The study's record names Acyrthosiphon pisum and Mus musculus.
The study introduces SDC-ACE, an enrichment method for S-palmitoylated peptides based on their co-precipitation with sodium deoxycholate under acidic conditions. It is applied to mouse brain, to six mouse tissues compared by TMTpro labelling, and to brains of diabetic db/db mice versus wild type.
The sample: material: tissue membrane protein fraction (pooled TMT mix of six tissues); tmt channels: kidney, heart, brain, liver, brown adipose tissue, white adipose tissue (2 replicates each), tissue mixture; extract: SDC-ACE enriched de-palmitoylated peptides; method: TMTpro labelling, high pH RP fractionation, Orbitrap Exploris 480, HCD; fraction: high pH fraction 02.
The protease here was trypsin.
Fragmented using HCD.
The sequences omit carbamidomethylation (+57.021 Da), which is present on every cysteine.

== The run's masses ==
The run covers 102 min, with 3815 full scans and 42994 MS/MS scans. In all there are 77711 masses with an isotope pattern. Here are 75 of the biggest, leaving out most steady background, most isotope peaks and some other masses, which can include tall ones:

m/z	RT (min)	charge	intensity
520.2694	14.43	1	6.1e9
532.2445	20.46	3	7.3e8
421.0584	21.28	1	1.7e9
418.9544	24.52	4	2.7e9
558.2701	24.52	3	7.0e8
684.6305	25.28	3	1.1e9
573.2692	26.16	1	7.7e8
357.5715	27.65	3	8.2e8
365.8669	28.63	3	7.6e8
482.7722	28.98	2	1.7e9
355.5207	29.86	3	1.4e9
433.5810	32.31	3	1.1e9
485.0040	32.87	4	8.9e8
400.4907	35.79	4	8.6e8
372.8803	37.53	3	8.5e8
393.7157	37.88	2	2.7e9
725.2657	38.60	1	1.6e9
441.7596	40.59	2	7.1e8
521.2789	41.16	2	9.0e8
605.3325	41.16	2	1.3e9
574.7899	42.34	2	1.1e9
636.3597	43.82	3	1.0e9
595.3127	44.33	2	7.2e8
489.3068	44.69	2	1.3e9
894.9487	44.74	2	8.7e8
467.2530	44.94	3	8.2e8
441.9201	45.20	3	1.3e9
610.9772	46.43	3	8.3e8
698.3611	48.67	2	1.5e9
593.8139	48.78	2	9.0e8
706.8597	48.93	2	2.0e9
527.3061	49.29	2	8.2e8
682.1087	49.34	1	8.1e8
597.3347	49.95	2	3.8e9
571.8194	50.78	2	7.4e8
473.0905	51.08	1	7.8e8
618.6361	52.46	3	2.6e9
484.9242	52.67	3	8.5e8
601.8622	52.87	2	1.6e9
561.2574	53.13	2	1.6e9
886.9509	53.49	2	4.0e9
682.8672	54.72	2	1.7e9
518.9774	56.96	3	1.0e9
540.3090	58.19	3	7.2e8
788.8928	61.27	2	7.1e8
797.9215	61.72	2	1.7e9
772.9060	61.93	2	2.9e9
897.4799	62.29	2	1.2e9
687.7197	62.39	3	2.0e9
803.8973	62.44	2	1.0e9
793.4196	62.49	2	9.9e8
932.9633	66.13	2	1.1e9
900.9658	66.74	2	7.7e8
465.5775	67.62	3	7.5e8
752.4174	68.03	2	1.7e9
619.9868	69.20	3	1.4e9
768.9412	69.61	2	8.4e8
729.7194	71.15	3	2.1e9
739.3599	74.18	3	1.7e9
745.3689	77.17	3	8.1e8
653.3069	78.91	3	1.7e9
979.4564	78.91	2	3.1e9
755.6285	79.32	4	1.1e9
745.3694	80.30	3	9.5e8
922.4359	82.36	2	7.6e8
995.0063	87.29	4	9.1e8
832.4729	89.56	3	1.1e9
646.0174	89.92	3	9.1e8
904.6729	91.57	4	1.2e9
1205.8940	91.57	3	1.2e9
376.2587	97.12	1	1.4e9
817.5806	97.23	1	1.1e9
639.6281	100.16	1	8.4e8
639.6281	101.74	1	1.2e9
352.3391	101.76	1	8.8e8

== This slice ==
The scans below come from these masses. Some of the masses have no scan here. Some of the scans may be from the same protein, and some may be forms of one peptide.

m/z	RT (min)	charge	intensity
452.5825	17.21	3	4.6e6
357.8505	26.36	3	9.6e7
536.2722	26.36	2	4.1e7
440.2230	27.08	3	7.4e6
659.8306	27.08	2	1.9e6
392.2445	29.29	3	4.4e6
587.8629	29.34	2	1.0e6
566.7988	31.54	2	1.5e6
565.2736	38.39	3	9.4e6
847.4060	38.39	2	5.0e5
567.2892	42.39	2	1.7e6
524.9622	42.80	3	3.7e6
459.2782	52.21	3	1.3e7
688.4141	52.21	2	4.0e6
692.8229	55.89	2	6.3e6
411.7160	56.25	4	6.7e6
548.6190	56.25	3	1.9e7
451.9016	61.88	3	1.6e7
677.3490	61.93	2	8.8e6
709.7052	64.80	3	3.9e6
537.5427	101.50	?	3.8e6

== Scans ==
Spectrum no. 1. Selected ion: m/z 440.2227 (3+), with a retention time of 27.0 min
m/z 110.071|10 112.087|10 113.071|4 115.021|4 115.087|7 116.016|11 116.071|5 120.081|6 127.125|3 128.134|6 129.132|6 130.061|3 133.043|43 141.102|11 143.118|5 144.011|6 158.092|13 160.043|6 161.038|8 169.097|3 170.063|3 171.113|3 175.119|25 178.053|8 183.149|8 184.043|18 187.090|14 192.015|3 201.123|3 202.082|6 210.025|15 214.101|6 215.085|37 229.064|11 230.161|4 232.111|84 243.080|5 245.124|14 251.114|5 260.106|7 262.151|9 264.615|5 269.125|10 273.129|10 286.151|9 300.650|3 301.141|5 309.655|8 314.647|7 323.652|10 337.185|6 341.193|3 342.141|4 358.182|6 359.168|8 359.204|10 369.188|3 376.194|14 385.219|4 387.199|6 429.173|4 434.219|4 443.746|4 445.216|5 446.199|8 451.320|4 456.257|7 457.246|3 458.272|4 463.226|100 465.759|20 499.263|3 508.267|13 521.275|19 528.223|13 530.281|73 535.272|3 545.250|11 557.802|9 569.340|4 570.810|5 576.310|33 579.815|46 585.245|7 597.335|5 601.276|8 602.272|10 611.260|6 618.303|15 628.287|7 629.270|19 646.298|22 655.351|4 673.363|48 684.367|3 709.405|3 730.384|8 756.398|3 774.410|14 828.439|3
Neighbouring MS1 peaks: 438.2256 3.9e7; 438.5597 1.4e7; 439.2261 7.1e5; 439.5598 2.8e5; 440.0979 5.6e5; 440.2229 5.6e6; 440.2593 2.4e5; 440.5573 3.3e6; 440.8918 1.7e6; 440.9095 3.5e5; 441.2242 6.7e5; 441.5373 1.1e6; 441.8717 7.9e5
Candidate peptides:
- CVERTPLSNSR [0.99]
Fragment assignments: immonium R-NH3 at 112.087, a1 at 133.043, y1-NH3 at 158.092, y1 at 175.119, internal LS at 201.123, internal SN at 202.082, a2 at 232.111, y2-NH3 at 245.124, b2 at 260.106, y2 at 262.151, b4-NH3++ at 264.615, b4++ at 273.129, internal ER at 286.151, b5-H2O++ at 314.647, b5++ at 323.652, y6++ at 337.185, y3-H2O at 358.182, y3-NH3 at 359.168, internal ERT-H2O at 369.188, y3 at 376.194, internal VER at 385.219, internal ERT at 387.199, p-H2O+++ at 434.219, y4-H2O at 445.216, y4-NH3 at 446.199, y8-NH3++ at 457.246, y4 at 463.226, y8++ at 465.759, y9-H2O++ at 521.275, b4-NH3 at 528.223, y9++ at 530.281, b4 at 545.250, y10-H2O++ at 570.810, y5 at 576.310, y10++ at 579.815, a5 at 618.303, b5-H2O at 628.287, b5-NH3 at 629.270, b5 at 646.298, y6-H2O at 655.351, y6 at 673.363, y7-H2O at 756.398, y7 at 774.410

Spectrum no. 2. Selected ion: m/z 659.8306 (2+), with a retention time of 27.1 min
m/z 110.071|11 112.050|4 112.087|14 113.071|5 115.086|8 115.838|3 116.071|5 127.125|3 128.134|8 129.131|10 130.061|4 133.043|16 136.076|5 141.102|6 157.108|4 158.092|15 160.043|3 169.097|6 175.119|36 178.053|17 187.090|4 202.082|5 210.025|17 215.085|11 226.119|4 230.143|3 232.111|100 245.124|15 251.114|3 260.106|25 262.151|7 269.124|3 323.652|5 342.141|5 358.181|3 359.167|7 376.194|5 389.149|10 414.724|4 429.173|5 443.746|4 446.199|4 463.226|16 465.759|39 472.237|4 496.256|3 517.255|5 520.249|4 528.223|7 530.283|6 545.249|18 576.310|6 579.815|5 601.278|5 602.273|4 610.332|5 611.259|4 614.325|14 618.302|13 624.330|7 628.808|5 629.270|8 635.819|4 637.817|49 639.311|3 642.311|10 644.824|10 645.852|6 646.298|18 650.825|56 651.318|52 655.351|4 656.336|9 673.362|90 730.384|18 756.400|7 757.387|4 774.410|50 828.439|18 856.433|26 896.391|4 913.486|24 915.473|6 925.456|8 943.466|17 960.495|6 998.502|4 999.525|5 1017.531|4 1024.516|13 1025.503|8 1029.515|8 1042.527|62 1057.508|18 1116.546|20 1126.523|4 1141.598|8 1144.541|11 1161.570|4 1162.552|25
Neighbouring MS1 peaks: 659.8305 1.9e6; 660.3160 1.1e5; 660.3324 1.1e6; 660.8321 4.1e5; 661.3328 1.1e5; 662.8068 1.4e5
The same neutral mass as scan 1, in a different charge state and at about the same time. The peaks in common include that scan's y3, y4, y5, y6, y7, y8++, y9++ and y10++.
Candidate peptides:
- CVERTPLSNSR [0.99]
Fragment assignments: immonium R-NH3 at 112.087, a1 at 133.043, y1-H2O at 157.108, y1-NH3 at 158.092, y1 at 175.119, internal SN at 202.082, a2 at 232.111, y2-NH3 at 245.124, b2 at 260.106, y2 at 262.151, b5++ at 323.652, y3-H2O at 358.181, y3-NH3 at 359.167, y3 at 376.194, b3 at 389.149, y4-NH3 at 446.199, y4 at 463.226, y8++ at 465.759, b8++ at 472.237, a4 at 517.255, b9-H2O++ at 520.249, b4-NH3 at 528.223, y9++ at 530.283, b4 at 545.249, y5 at 576.310, y10++ at 579.815, a5 at 618.302, b5-NH3 at 629.270, b5 at 646.298, p-H2O++ at 650.825, p-NH3++ at 651.318, y6-H2O at 655.351, y6-NH3 at 656.336, y6 at 673.362, y7-H2O at 756.400, y7-NH3 at 757.387, y7 at 774.410, a7 at 828.439, b7 at 856.433, y8-NH3 at 913.486, a8 at 915.473, b8-H2O at 925.456, b8 at 943.466, a9 at 1029.515, y9-NH3 at 1042.527, b9 at 1057.508, a10 at 1116.546, b10-H2O at 1126.523, y10-NH3 at 1141.598, b10 at 1144.541

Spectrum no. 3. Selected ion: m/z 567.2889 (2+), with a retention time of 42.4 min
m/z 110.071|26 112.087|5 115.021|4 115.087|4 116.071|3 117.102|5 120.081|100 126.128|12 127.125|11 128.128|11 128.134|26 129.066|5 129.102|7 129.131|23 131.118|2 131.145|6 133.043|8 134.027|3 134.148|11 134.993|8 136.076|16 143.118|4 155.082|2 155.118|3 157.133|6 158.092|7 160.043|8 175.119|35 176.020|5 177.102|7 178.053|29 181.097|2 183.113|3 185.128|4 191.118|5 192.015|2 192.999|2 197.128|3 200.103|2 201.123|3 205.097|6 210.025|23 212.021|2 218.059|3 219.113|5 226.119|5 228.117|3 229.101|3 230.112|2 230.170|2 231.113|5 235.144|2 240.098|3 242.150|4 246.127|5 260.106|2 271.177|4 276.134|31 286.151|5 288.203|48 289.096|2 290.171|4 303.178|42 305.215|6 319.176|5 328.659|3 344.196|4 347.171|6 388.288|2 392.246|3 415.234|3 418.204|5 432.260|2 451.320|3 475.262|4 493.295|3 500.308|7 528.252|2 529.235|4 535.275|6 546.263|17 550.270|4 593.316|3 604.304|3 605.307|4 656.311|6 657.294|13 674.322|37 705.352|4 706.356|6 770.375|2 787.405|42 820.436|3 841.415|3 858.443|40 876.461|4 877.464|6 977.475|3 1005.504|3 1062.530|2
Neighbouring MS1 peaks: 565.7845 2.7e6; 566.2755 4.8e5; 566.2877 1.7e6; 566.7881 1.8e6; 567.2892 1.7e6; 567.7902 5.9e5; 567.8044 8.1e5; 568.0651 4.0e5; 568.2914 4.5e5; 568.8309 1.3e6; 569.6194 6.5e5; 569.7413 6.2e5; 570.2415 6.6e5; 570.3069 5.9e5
Candidate peptides:
- AGFALQQDQR [0.99]
Fragment assignments: immonium R-NH3 at 112.087, immonium F at 120.081, b2 at 129.066, internal AL-CO at 157.133, y1-NH3 at 158.092, y1 at 175.119, internal GF-CO at 177.102, internal AL at 185.128, internal FA-CO at 191.118, internal GF at 205.097, internal FA at 219.113, internal LQ at 242.150, b3 at 276.134, y2-NH3 at 286.151, y2 at 303.178, a4 at 319.176, y5-H2O++ at 328.659, b4 at 347.171, y3 at 418.204, y4-H2O at 528.252, y4-NH3 at 529.235, y4 at 546.263, y5-H2O at 656.311, y5-NH3 at 657.294, y5 at 674.322, y6-NH3 at 770.375, y6 at 787.405, y7-NH3 at 841.415, y7 at 858.443, y8 at 1005.504, y9 at 1062.530

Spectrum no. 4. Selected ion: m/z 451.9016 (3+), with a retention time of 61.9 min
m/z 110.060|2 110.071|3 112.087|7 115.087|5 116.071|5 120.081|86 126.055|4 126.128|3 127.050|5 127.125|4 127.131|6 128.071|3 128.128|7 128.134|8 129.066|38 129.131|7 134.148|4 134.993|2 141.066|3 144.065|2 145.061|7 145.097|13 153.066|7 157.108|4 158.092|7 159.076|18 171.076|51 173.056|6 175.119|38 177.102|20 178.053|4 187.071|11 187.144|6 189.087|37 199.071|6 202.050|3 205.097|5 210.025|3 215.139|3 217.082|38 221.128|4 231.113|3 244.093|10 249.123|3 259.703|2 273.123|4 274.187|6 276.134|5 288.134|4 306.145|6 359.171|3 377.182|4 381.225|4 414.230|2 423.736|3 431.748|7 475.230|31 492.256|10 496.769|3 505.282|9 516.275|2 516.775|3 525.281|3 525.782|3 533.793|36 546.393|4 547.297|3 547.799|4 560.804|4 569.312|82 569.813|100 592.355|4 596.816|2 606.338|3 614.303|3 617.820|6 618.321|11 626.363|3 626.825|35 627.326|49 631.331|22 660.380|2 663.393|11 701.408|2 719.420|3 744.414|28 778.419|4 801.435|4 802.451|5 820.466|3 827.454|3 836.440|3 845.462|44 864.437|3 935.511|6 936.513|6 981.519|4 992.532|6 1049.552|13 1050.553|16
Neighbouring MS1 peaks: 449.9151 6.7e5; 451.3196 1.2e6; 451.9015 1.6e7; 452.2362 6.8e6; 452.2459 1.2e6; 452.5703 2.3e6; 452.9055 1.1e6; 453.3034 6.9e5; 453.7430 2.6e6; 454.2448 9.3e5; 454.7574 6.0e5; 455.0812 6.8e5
Candidate peptides:
- TDAGFTLRW[Dioxidation]VR [0.90]
Fragment assignments: immonium R-NH3 at 112.087, immonium F at 120.081, internal AG at 129.066, y1-H2O at 157.108, y1-NH3 at 158.092, internal DA-CO at 159.076, y1 at 175.119, internal GF-CO at 177.102, internal DA at 187.071, internal TL-CO at 187.144, a2 at 189.087, b2-H2O at 199.071, internal GF at 205.097, internal TL at 215.139, b2 at 217.082, internal FT-CO at 221.128, internal FT-H2O at 231.113, internal DAG at 244.093, internal FT at 249.123, y2 at 274.187, internal AGF at 276.134, internal GFT-H2O at 288.134, internal GFT at 306.145, internal AGFT at 377.182, y5++ at 381.225, y6++ at 431.748, y3-NH3 at 475.230, y3 at 492.256, y7-NH3++ at 496.769, y7++ at 505.282, y8-NH3++ at 525.281, y8-NH3++ isotope at 525.782, y8++ at 533.793, y9-NH3++ at 560.804, y9++ at 569.312, y9++ isotope at 569.813, y10-H2O++ at 617.820, y10++ at 626.825, y10++ isotope at 627.326, y4-NH3 at 631.331, y5-NH3 at 744.414, y6-NH3 at 845.462, y7-NH3 at 992.532, y8-NH3 at 1049.552, y8-NH3 isotope at 1050.553

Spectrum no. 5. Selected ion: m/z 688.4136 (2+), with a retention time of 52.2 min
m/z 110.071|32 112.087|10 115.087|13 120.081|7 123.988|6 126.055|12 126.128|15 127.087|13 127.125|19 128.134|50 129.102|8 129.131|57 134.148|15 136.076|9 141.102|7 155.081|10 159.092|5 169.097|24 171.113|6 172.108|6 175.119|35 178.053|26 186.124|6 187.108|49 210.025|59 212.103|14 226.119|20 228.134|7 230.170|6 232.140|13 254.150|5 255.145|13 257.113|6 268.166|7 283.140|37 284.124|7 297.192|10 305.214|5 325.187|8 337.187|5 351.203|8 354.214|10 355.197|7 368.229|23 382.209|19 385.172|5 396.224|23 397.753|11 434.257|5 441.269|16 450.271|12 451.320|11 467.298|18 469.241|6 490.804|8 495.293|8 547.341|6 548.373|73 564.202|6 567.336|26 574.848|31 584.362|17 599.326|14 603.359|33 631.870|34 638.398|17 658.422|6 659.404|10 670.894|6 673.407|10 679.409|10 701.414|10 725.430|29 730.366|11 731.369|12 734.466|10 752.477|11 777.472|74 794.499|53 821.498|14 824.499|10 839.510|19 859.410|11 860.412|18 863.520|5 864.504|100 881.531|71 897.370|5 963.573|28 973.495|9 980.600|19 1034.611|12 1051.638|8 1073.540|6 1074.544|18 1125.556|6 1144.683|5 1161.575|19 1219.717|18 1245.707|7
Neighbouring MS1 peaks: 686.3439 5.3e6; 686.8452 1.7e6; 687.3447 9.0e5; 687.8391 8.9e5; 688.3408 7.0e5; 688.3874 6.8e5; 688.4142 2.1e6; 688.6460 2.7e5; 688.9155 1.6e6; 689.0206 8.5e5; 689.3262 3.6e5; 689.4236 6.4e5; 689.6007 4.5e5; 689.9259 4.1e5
Candidate peptides:
- LGGPAVSPLPVRGR [0.99]
Fragment assignments: immonium R-NH3 at 112.087, b2 at 171.113, y1 at 175.119, internal GGP at 212.103, internal GPA at 226.119, b3 at 228.134, y2 at 232.140, internal PAV at 268.166, internal GGPA at 283.140, a4 at 297.192, b4 at 325.187, internal PAVS at 355.197, a5 at 368.229, b5 at 396.224, y7++ at 397.753, y8++ at 441.269, a6 at 467.298, y9++ at 490.804, b6 at 495.293, y5-NH3 at 567.336, y11++ at 574.848, y5 at 584.362, y12++ at 603.359, y13++ at 631.870, p-H2O++ at 679.409, y7-NH3 at 777.472, y7 at 794.499, y8-H2O at 863.520, y8-NH3 at 864.504, y8 at 881.531, y9-NH3 at 963.573, y9 at 980.600, y10-NH3 at 1034.611, y10 at 1051.638, b12 at 1144.683, y13-NH3 at 1245.707

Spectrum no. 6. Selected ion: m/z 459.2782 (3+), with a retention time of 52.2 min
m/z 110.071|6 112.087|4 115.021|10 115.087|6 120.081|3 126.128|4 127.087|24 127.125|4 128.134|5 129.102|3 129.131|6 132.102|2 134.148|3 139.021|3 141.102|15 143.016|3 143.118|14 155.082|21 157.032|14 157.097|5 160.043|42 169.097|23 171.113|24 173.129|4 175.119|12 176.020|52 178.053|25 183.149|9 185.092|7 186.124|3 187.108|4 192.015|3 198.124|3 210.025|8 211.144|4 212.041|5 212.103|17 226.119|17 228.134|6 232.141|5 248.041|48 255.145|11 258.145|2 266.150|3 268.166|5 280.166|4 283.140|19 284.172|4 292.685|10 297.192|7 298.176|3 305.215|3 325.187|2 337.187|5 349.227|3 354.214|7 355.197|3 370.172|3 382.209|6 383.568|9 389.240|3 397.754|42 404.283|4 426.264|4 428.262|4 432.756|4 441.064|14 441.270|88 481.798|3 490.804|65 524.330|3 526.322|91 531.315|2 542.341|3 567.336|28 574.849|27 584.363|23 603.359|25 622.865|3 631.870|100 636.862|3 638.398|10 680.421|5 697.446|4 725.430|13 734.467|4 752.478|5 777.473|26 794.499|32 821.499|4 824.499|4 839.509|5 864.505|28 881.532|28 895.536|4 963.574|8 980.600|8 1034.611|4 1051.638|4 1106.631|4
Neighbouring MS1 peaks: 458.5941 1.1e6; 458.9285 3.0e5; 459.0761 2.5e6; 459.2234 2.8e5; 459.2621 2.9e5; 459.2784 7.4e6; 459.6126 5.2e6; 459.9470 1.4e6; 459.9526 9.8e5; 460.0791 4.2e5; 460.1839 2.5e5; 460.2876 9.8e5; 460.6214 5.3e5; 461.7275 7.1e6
The same neutral mass as scan 5, at another charge and at about the same time. Recurring here: that scan's y8, y8++, y9, y9++, y10, y11++, y12++ and y13++.
Candidate peptides:
- LGGPAVSPLPVRGR [0.99]
Fragment assignments: immonium R-NH3 at 112.087, internal GP-CO at 127.087, internal PA-CO at 141.102, a2 at 143.118, internal GP at 155.082, internal SP-CO at 157.097, internal PA at 169.097, b2 at 171.113, y1 at 175.119, internal PL-CO at 183.149, internal SP at 185.092, internal VS at 187.108, internal PL at 211.144, internal GGP at 212.103, internal GPA at 226.119, b3 at 228.134, y2 at 232.141, internal AVS at 258.145, internal PAV at 268.166, internal SPL-H2O at 280.166, internal GGPA at 283.140, y5-NH3++ at 284.172, y5++ at 292.685, a4 at 297.192, internal SPL at 298.176, b4 at 325.187, y6++ at 349.227, internal PAVS at 355.197, y11+++ at 383.568, y7-NH3++ at 389.240, y7++ at 397.754, y8-NH3++ at 432.756, y8++ at 441.270, y9-H2O++ at 481.798, y9++ at 490.804, y10++ at 526.322, y5-NH3 at 567.336, y11++ at 574.849, y5 at 584.363, y12++ at 603.359, y13-H2O++ at 622.865, y13++ at 631.870, y6-NH3 at 680.421, y6 at 697.446, y7-NH3 at 777.473, y7 at 794.499, y8-NH3 at 864.505, y8 at 881.532, y9-NH3 at 963.574, y9 at 980.600, y10-NH3 at 1034.611, y10 at 1051.638

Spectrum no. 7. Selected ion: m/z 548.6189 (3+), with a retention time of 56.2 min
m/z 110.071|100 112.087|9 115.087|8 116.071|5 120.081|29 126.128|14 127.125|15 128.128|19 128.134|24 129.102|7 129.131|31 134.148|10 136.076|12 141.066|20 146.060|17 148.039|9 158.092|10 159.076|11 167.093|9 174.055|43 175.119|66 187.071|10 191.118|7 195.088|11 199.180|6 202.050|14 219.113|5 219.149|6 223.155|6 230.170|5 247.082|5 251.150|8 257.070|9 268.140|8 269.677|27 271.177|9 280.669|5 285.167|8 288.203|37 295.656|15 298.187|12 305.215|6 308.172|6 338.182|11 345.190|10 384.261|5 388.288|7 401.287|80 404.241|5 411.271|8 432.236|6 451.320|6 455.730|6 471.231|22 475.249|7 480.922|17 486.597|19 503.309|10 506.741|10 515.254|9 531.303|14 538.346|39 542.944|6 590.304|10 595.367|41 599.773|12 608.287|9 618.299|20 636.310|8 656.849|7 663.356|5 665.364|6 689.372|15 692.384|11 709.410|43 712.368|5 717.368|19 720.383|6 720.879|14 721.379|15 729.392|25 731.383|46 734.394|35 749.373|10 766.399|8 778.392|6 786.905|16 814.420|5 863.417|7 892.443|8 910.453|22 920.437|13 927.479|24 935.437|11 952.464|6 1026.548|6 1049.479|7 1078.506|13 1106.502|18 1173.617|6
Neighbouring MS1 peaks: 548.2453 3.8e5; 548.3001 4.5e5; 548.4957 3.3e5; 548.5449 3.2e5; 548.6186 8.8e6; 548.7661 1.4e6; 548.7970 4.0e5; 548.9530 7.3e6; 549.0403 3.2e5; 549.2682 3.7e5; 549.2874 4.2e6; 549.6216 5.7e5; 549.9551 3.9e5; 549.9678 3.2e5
Candidate peptides:
- ADQRFVW[Dioxidation]NGHLLR [0.90]
Fragment assignments: immonium H at 110.071, immonium R-NH3 at 112.087, immonium F at 120.081, y1-NH3 at 158.092, a2 at 159.076, internal GH-CO at 167.093, y1 at 175.119, b2 at 187.071, internal GH at 195.088, internal HL-CO at 223.155, internal HL at 251.150, y4++ at 269.677, y2-NH3 at 271.177, internal QR at 285.167, y2 at 288.203, y5++ at 298.187, internal GHL at 308.172, y3-NH3 at 384.261, y3 at 401.287, internal QRF at 432.236, y7-NH3++ at 455.730, b4 at 471.231, y11+++ at 486.597, internal QRFV at 531.303, y4 at 538.346, p-NH3+++ at 542.944, a5 at 590.304, y5 at 595.367, b5 at 618.299, y10-NH3++ at 656.849, y10++ at 665.364, a6 at 689.372, y6-NH3 at 692.384, y6 at 709.410, b6 at 717.368, y11-NH3++ at 720.879, y11-NH3++ isotope at 721.379, y11++ at 729.392, y12-NH3++ at 778.392, y12++ at 786.905, y7-NH3 at 910.453, y7 at 927.479, b7 at 935.437, y8 at 1026.548, b8 at 1049.479, a9 at 1078.506, b9 at 1106.502, y9 at 1173.617

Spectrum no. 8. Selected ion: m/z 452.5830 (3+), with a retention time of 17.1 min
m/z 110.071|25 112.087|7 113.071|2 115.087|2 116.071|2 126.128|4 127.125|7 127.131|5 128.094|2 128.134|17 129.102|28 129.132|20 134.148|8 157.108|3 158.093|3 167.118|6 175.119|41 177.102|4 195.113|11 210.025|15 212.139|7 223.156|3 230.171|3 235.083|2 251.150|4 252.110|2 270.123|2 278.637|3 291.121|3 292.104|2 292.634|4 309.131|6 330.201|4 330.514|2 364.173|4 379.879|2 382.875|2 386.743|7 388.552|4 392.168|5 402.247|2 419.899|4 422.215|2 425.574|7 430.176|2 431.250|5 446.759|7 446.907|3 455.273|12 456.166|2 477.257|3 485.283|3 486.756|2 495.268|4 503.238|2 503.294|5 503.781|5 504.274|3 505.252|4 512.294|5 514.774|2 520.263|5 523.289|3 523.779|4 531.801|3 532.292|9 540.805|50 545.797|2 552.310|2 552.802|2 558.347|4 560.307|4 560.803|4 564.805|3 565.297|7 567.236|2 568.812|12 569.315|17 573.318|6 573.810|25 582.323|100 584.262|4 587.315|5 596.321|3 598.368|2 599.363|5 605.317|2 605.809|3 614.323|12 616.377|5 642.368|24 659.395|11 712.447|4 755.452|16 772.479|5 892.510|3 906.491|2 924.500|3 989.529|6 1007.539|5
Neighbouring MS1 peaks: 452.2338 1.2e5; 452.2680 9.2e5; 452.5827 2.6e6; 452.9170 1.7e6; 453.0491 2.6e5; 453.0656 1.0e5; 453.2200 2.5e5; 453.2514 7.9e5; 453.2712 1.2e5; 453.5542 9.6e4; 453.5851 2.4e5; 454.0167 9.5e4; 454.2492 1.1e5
Candidate peptides:
- KM[Oxidation]GNHLTNLRR [0.99]
Fragment assignments: immonium H at 110.071, immonium R-NH3 at 112.087, y1-H2O at 157.108, y1-NH3 at 158.093, y1 at 175.119, b2-CH4SO at 212.139, b5++ at 292.634, internal GNH at 309.131, y5++ at 330.201, y6++ at 386.743, internal GNHL at 422.215, b4-NH3 at 430.176, p-CH4SO+++ at 431.250, y7-NH3++ at 446.759, p-NH3+++ at 446.907, y7++ at 455.273, internal M[Oxidation]GNH at 456.166, internal TNLR at 485.283, y8-H2O++ at 503.294, y8-NH3++ at 503.781, y8++ at 512.294, b5-CH4SO at 520.263, y9-H2O++ at 531.801, y9-NH3++ at 532.292, y9++ at 540.805, y4 at 558.347, b5-NH3 at 567.236, y10-CH4SO++ at 582.323, b5 at 584.262, y10-H2O++ at 605.317, y10-NH3++ at 605.809, y10++ at 614.323, y5-NH3 at 642.368, y5 at 659.395, y6-NH3 at 755.452, y6 at 772.479, y7-NH3 at 892.510

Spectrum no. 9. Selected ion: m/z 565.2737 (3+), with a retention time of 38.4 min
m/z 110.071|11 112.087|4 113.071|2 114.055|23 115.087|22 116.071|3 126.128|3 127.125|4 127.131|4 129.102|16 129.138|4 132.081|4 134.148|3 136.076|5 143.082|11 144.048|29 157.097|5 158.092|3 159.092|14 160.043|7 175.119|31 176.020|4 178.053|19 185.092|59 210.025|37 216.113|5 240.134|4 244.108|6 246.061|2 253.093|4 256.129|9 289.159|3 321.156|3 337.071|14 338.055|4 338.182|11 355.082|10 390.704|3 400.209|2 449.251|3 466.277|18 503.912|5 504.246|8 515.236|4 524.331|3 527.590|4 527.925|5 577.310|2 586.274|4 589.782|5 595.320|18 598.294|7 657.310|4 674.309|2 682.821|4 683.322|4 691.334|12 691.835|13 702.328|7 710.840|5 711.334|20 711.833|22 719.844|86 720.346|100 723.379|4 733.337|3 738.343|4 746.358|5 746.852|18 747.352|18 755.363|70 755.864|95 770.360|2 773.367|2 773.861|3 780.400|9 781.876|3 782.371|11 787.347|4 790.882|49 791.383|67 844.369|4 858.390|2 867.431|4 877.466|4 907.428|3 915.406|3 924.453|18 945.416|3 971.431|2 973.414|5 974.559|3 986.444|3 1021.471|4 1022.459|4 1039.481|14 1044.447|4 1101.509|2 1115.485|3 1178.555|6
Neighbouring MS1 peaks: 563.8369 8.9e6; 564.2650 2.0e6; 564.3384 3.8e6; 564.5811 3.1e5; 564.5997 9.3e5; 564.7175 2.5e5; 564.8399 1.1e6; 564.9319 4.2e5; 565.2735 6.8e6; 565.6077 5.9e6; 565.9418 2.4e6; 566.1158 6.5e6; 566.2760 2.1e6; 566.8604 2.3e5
Candidate peptides:
- [Acetyl]-AAAGWRDGSGQEKYR [0.99]
Fragment assignments: immonium R-NH3 at 112.087, b1 at 114.055, internal AA-CO at 115.087, immonium Y at 136.076, internal AA at 143.082, a2 at 157.097, y1-NH3 at 158.092, immonium W at 159.092, y1 at 175.119, b2 at 185.092, internal GW-CO at 216.113, internal GW at 244.108, b3 at 256.129, y4-H2O++ at 289.159, y2-NH3 at 321.156, y2 at 338.182, y6++ at 390.704, internal GWR at 400.209, y3-NH3 at 449.251, y3 at 466.277, y13+++ at 503.912, y13+++ isotope at 504.246, internal GWRD at 515.236, y14+++ at 527.590, y14+++ isotope at 527.925, y4-H2O at 577.310, y10-NH3++ at 589.782, y4 at 595.320, y10++ at 598.294, y11-NH3++ at 682.821, y11-NH3++ isotope at 683.322, y11++ at 691.334, y11++ isotope at 691.835, y12-H2O++ at 710.840, y12-NH3++ at 711.334, y12-NH3++ isotope at 711.833, y12++ at 719.844, y12++ isotope at 720.346, y5 at 723.379, y13-H2O++ at 746.358, y13-NH3++ at 746.852, y13-NH3++ isotope at 747.352, y13++ at 755.363, y13++ isotope at 755.864, b7 at 770.360, y6 at 780.400, y14-H2O++ at 781.876, y14-NH3++ at 782.371, y14++ at 790.882, y14++ isotope at 791.383, y7 at 867.431, y8-NH3 at 907.428, y8 at 924.453, b10 at 971.431, y9-H2O at 1021.471, y9-NH3 at 1022.459, y9 at 1039.481, y10-NH3 at 1178.555

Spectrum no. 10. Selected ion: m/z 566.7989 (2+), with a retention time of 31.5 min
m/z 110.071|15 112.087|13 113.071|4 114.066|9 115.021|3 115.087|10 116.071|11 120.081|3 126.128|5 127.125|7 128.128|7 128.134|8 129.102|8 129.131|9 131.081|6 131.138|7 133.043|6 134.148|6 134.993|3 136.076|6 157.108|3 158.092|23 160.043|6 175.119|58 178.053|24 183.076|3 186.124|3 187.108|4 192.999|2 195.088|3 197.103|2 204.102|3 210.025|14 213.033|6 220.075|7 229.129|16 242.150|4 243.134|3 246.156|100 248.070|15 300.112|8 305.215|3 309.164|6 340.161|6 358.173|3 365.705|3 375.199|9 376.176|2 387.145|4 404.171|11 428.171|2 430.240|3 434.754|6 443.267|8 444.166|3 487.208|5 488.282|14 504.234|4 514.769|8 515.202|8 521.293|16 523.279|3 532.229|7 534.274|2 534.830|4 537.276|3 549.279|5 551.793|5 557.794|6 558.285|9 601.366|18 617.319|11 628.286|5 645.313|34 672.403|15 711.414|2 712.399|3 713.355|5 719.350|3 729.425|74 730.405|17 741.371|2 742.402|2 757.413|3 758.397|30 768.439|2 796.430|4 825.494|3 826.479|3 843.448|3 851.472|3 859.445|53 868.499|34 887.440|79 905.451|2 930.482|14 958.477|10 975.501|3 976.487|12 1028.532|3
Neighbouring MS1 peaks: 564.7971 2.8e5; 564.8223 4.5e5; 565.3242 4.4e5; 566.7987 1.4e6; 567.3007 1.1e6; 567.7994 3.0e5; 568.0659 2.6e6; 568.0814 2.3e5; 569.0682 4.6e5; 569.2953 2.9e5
Candidate peptides:
- SCRGALLEAR [0.99]
Fragment assignments: immonium R-NH3 at 112.087, immonium C(cam) at 133.043, y1-H2O at 157.108, y1-NH3 at 158.092, y1 at 175.119, a2 at 220.075, y2-NH3 at 229.129, internal GAL at 242.150, internal LE at 243.134, y2 at 246.156, b2 at 248.070, y3-NH3 at 358.173, y3 at 375.199, a3 at 376.176, b3-NH3 at 387.145, b3 at 404.171, y8-NH3++ at 434.754, y8++ at 443.267, b4-NH3 at 444.166, y4 at 488.282, a5 at 504.234, y9-NH3++ at 514.769, b5-NH3 at 515.202, y9++ at 523.279, b5 at 532.229, p-H2O++ at 557.794, p-NH3++ at 558.285, y5 at 601.366, a6 at 617.319, b6-NH3 at 628.286, b6 at 645.313, y6 at 672.403, y7-H2O at 711.414, y7-NH3 at 712.399, y7 at 729.425, a7 at 730.405, b7-NH3 at 741.371, b7 at 758.397, a8 at 859.445, y8-NH3 at 868.499, b8 at 887.440, a9 at 930.482, b9 at 958.477, y9-NH3 at 1028.532

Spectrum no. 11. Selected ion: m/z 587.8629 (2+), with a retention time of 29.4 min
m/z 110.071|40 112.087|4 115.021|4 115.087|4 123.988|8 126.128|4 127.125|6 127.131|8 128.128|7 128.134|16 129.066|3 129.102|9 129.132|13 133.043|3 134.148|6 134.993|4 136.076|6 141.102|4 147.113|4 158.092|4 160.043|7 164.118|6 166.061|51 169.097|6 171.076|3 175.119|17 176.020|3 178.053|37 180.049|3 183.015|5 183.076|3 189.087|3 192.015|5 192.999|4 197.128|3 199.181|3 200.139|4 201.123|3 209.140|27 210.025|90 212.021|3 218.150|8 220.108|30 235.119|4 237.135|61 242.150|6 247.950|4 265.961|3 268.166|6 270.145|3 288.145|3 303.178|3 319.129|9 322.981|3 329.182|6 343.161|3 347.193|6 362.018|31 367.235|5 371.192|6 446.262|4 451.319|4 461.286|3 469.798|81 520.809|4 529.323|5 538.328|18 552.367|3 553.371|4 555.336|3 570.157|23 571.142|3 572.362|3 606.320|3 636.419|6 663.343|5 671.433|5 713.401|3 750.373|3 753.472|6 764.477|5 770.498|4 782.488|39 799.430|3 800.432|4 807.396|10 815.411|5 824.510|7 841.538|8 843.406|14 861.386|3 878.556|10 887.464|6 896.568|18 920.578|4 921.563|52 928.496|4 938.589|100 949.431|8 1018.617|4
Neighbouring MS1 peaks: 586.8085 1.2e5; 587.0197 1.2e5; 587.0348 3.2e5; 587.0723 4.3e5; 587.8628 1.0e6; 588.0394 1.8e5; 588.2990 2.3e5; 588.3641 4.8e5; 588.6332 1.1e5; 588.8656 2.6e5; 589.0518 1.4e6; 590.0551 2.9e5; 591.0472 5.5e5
Candidate peptides:
- VHPAVVIRQR [0.99]
Fragment assignments: immonium H at 110.071, immonium R-NH3 at 112.087, y1-NH3 at 158.092, y1 at 175.119, a2 at 209.140, b2 at 237.135, internal PAV at 268.166, y2 at 303.178, internal PAVV at 367.235, y8-NH3++ at 461.286, y8++ at 469.798, y9++ at 538.328, y4-NH3 at 555.336, y4 at 572.362, internal PAVVIR at 636.419, y5 at 671.433, y6-NH3 at 753.472, y6 at 770.498, y7-NH3 at 824.510, y7 at 841.538, y8-NH3 at 921.563, y8 at 938.589

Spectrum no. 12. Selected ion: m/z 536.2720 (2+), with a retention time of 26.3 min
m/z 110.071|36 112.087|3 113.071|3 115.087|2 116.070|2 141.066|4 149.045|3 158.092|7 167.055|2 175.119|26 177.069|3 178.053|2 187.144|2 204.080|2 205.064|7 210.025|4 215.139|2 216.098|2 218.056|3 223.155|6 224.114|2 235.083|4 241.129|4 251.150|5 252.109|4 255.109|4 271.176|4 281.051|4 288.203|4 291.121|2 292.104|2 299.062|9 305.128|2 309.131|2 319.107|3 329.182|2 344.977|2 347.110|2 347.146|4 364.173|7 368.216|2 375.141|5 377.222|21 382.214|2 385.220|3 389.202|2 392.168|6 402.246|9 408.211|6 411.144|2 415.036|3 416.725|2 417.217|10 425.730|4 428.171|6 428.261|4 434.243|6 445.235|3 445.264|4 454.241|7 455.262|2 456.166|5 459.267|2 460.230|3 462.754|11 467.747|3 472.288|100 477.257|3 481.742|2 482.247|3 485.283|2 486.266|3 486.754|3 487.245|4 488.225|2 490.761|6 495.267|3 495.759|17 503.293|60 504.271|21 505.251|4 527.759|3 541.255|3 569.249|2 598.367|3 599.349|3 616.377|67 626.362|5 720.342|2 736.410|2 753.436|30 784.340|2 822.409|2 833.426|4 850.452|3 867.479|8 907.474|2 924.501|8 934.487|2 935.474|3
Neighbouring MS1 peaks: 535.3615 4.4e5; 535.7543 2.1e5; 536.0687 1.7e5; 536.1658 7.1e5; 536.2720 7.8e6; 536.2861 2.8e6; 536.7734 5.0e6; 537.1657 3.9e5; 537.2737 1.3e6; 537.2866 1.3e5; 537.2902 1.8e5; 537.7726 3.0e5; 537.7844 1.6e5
Candidate peptides:
- M[Oxidation]GNHLTNLR [0.99]
Fragment assignments: immonium H at 110.071, immonium R-NH3 at 112.087, b2-CH4SO at 141.066, y1-NH3 at 158.092, y1 at 175.119, a2 at 177.069, internal LT-CO at 187.144, b2 at 205.064, internal LT at 215.139, internal TN at 216.098, internal HL-CO at 223.155, internal NH-CO at 224.114, internal HL at 251.150, internal NH at 252.109, b3-CH4SO at 255.109, y2-NH3 at 271.176, y2 at 288.203, internal GNH at 309.131, b3 at 319.107, internal LTN at 329.182, y6-H2O++ at 368.216, y6++ at 377.222, y3-NH3 at 385.220, b4-CH4SO at 392.168, y3 at 402.246, y7-NH3++ at 425.730, a4 at 428.171, y7++ at 434.243, y8-NH3++ at 454.241, b4 at 456.166, y8++ at 462.754, y4-H2O at 485.283, y4-NH3 at 486.266, y4 at 503.293, p-CH4SO++ at 504.271, b5-CH4SO at 505.251, p-NH3++ at 527.759, a5 at 541.255, b5 at 569.249, y5-H2O at 598.367, y5-NH3 at 599.349, y5 at 616.377, b7-CH4SO at 720.342, y6-NH3 at 736.410, y6 at 753.436, b7 at 784.340, b8-CH4SO at 833.426, y7-NH3 at 850.452, y7 at 867.479, y8-NH3 at 907.474, y8 at 924.501

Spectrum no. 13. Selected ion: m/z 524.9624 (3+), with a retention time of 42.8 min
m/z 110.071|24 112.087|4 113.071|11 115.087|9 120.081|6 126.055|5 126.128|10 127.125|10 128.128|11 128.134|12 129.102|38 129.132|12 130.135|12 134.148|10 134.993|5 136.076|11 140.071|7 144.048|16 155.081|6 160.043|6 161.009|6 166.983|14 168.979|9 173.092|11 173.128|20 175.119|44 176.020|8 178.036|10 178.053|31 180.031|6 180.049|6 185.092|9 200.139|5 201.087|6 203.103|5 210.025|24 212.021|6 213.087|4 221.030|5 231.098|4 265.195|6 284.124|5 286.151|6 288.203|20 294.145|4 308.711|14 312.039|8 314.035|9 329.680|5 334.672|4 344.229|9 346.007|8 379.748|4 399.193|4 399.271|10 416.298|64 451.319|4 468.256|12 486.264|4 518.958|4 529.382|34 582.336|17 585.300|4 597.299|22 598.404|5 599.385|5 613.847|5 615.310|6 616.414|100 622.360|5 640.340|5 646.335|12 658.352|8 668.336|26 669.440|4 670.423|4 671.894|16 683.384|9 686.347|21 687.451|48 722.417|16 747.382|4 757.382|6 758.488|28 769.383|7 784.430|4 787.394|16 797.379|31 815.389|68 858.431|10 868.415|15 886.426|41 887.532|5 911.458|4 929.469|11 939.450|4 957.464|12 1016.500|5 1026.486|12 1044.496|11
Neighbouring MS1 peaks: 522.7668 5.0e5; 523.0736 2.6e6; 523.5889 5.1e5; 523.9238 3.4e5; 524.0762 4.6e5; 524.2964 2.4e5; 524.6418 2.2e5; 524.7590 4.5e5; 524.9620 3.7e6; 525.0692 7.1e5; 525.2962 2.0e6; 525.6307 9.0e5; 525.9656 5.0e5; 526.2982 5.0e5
Candidate peptides:
- ETVREAEAASIKIR [0.99]
Fragment assignments: immonium R-NH3 at 112.087, internal EA-CO at 173.092, y1 at 175.119, y3-NH3++ at 200.139, internal EA at 201.087, a2 at 203.103, b2-H2O at 213.087, b2 at 231.098, y4++ at 265.195, internal RE at 286.151, y2 at 288.203, y5++ at 308.711, b6-H2O++ at 334.672, y6++ at 344.229, y7++ at 379.748, b7-H2O++ at 399.193, y3-NH3 at 399.271, y3 at 416.298, b4-H2O at 468.256, b4 at 486.264, p-H2O+++ at 518.958, y4 at 529.382, b5-H2O at 597.299, y5-H2O at 598.404, y5-NH3 at 599.385, y11-NH3++ at 613.847, b5 at 615.310, y5 at 616.414, y11++ at 622.360, a6 at 658.352, b6-H2O at 668.336, y6-H2O at 669.440, y6-NH3 at 670.423, y12++ at 671.894, b6 at 686.347, y6 at 687.451, y13++ at 722.417, y7 at 758.488, a7 at 787.394, b7-H2O at 797.379, b7 at 815.389, a8 at 858.431, b8-H2O at 868.415, b8 at 886.426, y8 at 887.532, a9 at 929.469, b9-H2O at 939.450, b9 at 957.464, a10 at 1016.500, b10-H2O at 1026.486, b10 at 1044.496

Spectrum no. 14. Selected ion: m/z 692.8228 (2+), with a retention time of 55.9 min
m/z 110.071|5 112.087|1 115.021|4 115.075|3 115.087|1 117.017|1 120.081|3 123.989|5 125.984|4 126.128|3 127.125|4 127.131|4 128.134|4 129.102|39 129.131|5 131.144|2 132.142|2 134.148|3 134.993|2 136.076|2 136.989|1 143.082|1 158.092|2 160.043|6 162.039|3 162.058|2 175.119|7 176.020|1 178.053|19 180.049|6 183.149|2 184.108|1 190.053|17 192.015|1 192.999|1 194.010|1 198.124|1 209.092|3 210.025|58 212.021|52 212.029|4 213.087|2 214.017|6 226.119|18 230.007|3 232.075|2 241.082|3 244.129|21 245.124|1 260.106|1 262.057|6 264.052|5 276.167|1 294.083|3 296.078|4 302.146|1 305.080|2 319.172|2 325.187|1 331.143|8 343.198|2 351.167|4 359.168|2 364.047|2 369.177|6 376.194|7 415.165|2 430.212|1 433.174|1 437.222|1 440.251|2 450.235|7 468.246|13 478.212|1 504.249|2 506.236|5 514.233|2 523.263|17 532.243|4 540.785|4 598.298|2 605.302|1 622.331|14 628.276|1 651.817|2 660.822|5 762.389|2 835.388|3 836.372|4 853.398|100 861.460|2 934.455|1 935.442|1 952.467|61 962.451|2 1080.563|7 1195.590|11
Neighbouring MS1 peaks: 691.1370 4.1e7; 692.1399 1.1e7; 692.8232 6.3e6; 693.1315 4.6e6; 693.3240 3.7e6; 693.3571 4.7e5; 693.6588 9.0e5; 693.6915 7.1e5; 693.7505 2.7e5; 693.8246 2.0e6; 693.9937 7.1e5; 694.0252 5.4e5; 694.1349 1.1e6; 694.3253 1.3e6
Candidate peptides:
- [Acetyl]-M[Oxidation]DKVCAVFGGSR [0.99]
Fragment assignments: immonium R-NH3 at 112.087, immonium F at 120.081, y1-NH3 at 158.092, a1 at 162.058, y1 at 175.119, b1 at 190.053, internal CA at 232.075, b2-CH4SO at 241.082, internal DK at 244.129, y2-NH3 at 245.124, internal VC at 260.106, y3-NH3 at 302.146, b2 at 305.080, y3 at 319.172, internal VCA at 331.143, internal DKV at 343.198, y4-NH3 at 359.168, b3-CH4SO at 369.177, y4 at 376.194, b3-H2O at 415.165, internal VCAV at 430.212, b3 at 433.174, b4-CH4SO at 468.246, internal CAVF at 478.212, a4 at 504.249, y5-NH3 at 506.236, b4-H2O at 514.233, y5 at 523.263, b4 at 532.243, y10++ at 540.785, y11++ at 598.298, y6-NH3 at 605.302, y6 at 622.331, b5-CH4SO at 628.276, p-CH4SO++ at 660.822, y8-H2O at 835.388, y8-NH3 at 836.372, y8 at 853.398, y9-H2O at 934.455, y9-NH3 at 935.442, y9 at 952.467, y10 at 1080.563, y11 at 1195.590

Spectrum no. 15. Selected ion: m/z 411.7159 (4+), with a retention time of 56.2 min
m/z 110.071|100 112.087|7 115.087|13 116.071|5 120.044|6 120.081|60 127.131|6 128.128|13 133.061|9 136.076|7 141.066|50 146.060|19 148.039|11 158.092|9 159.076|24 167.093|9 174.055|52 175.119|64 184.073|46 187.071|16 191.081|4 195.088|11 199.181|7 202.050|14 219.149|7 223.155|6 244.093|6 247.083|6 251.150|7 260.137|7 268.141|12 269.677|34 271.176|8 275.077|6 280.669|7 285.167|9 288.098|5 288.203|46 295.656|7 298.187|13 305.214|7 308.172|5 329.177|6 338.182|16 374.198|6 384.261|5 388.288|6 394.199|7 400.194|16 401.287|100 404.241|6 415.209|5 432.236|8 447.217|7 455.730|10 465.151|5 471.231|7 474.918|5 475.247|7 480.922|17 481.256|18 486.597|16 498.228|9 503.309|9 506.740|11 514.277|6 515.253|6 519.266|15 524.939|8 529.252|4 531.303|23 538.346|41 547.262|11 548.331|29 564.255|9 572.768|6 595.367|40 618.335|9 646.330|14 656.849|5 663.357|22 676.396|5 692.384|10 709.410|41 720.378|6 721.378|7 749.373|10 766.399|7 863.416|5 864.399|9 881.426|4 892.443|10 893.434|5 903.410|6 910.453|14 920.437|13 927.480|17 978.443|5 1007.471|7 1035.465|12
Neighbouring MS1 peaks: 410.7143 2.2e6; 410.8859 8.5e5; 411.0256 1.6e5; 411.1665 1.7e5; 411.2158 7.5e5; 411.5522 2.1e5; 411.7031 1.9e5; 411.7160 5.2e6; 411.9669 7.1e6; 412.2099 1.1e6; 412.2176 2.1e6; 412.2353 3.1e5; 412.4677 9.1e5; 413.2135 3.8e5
Same neutral mass as scan 7, in a different charge state and at about the same time. Shared peaks include scan 7's y3, y4, y4++, y5, y5++, y6, y7 and y11+++.
Candidate peptides:
- ADQRFVW[Dioxidation]NGHLLR [0.90]
Fragment assignments: immonium H at 110.071, immonium R-NH3 at 112.087, immonium F at 120.081, y1-NH3 at 158.092, a2 at 159.076, internal GH-CO at 167.093, y1 at 175.119, b2 at 187.071, internal GH at 195.088, internal HL-CO at 223.155, internal DQ at 244.093, internal HL at 251.150, y4++ at 269.677, y2-NH3 at 271.176, internal QR at 285.167, y2 at 288.203, y5++ at 298.187, internal GHL at 308.172, y3-NH3 at 384.261, internal DQR at 400.194, y3 at 401.287, internal QRF at 432.236, y7-NH3++ at 455.730, b4 at 471.231, y11+++ at 486.597, y12+++ at 524.939, internal QRFV at 531.303, y4 at 538.346, internal DQRF at 547.262, y5 at 595.367, y10-NH3++ at 656.849, y6-NH3 at 692.384, y6 at 709.410, y7-NH3 at 910.453, y7 at 927.480

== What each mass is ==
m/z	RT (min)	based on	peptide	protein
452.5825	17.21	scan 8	KM[Oxidation]GNHLTNLRR	Ftl1
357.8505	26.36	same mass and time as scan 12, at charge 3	M[Oxidation]GNHLTNLR	Ftl1
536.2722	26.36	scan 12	M[Oxidation]GNHLTNLR	Ftl1
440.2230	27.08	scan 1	CVERTPLSNSR	Kcnd2
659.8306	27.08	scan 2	CVERTPLSNSR	Kcnd2
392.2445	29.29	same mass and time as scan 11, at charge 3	VHPAVVIRQR	Rpl23
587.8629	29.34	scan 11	VHPAVVIRQR	Rpl23
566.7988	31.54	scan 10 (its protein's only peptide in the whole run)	SCRGALLEAR	Speg (rests on one peptide)
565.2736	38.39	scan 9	[Acetyl]-AAAGWRDGSGQEKYR	Rras2
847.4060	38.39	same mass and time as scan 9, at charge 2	[Acetyl]-AAAGWRDGSGQEKYR	Rras2
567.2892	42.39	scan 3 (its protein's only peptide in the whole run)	AGFALQQDQR	Matn4 (rests on one peptide)
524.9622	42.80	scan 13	ETVREAEAASIKIR	Vcl
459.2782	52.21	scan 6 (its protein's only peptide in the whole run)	LGGPAVSPLPVRGR	Slc34a1 (rests on one peptide)
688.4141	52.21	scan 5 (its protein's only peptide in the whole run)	LGGPAVSPLPVRGR	Slc34a1 (rests on one peptide)
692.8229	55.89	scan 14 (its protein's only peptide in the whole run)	[Acetyl]-M[Oxidation]DKVCAVFGGSR	Cbr4 (rests on one peptide)
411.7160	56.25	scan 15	ADQRFVW[Dioxidation]NGHLLR	Sacm1l
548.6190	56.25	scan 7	ADQRFVW[Dioxidation]NGHLLR	Sacm1l
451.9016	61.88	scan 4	TDAGFTLRW[Dioxidation]VR	Vcl
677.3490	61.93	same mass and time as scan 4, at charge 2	TDAGFTLRW[Dioxidation]VR	Vcl
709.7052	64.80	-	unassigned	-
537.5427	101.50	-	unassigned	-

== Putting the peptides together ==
- Scans 4 and 13: 2 peptides of Vinculin (Vcl, Q64727). These scans cover residues 1036-1060 of its 1066 residues.
- Scans 8 and 12: 2 peptides of Ferritin light chain 1 (Ftl1, P29391). These scans cover residues 144-154 of its 183 residues.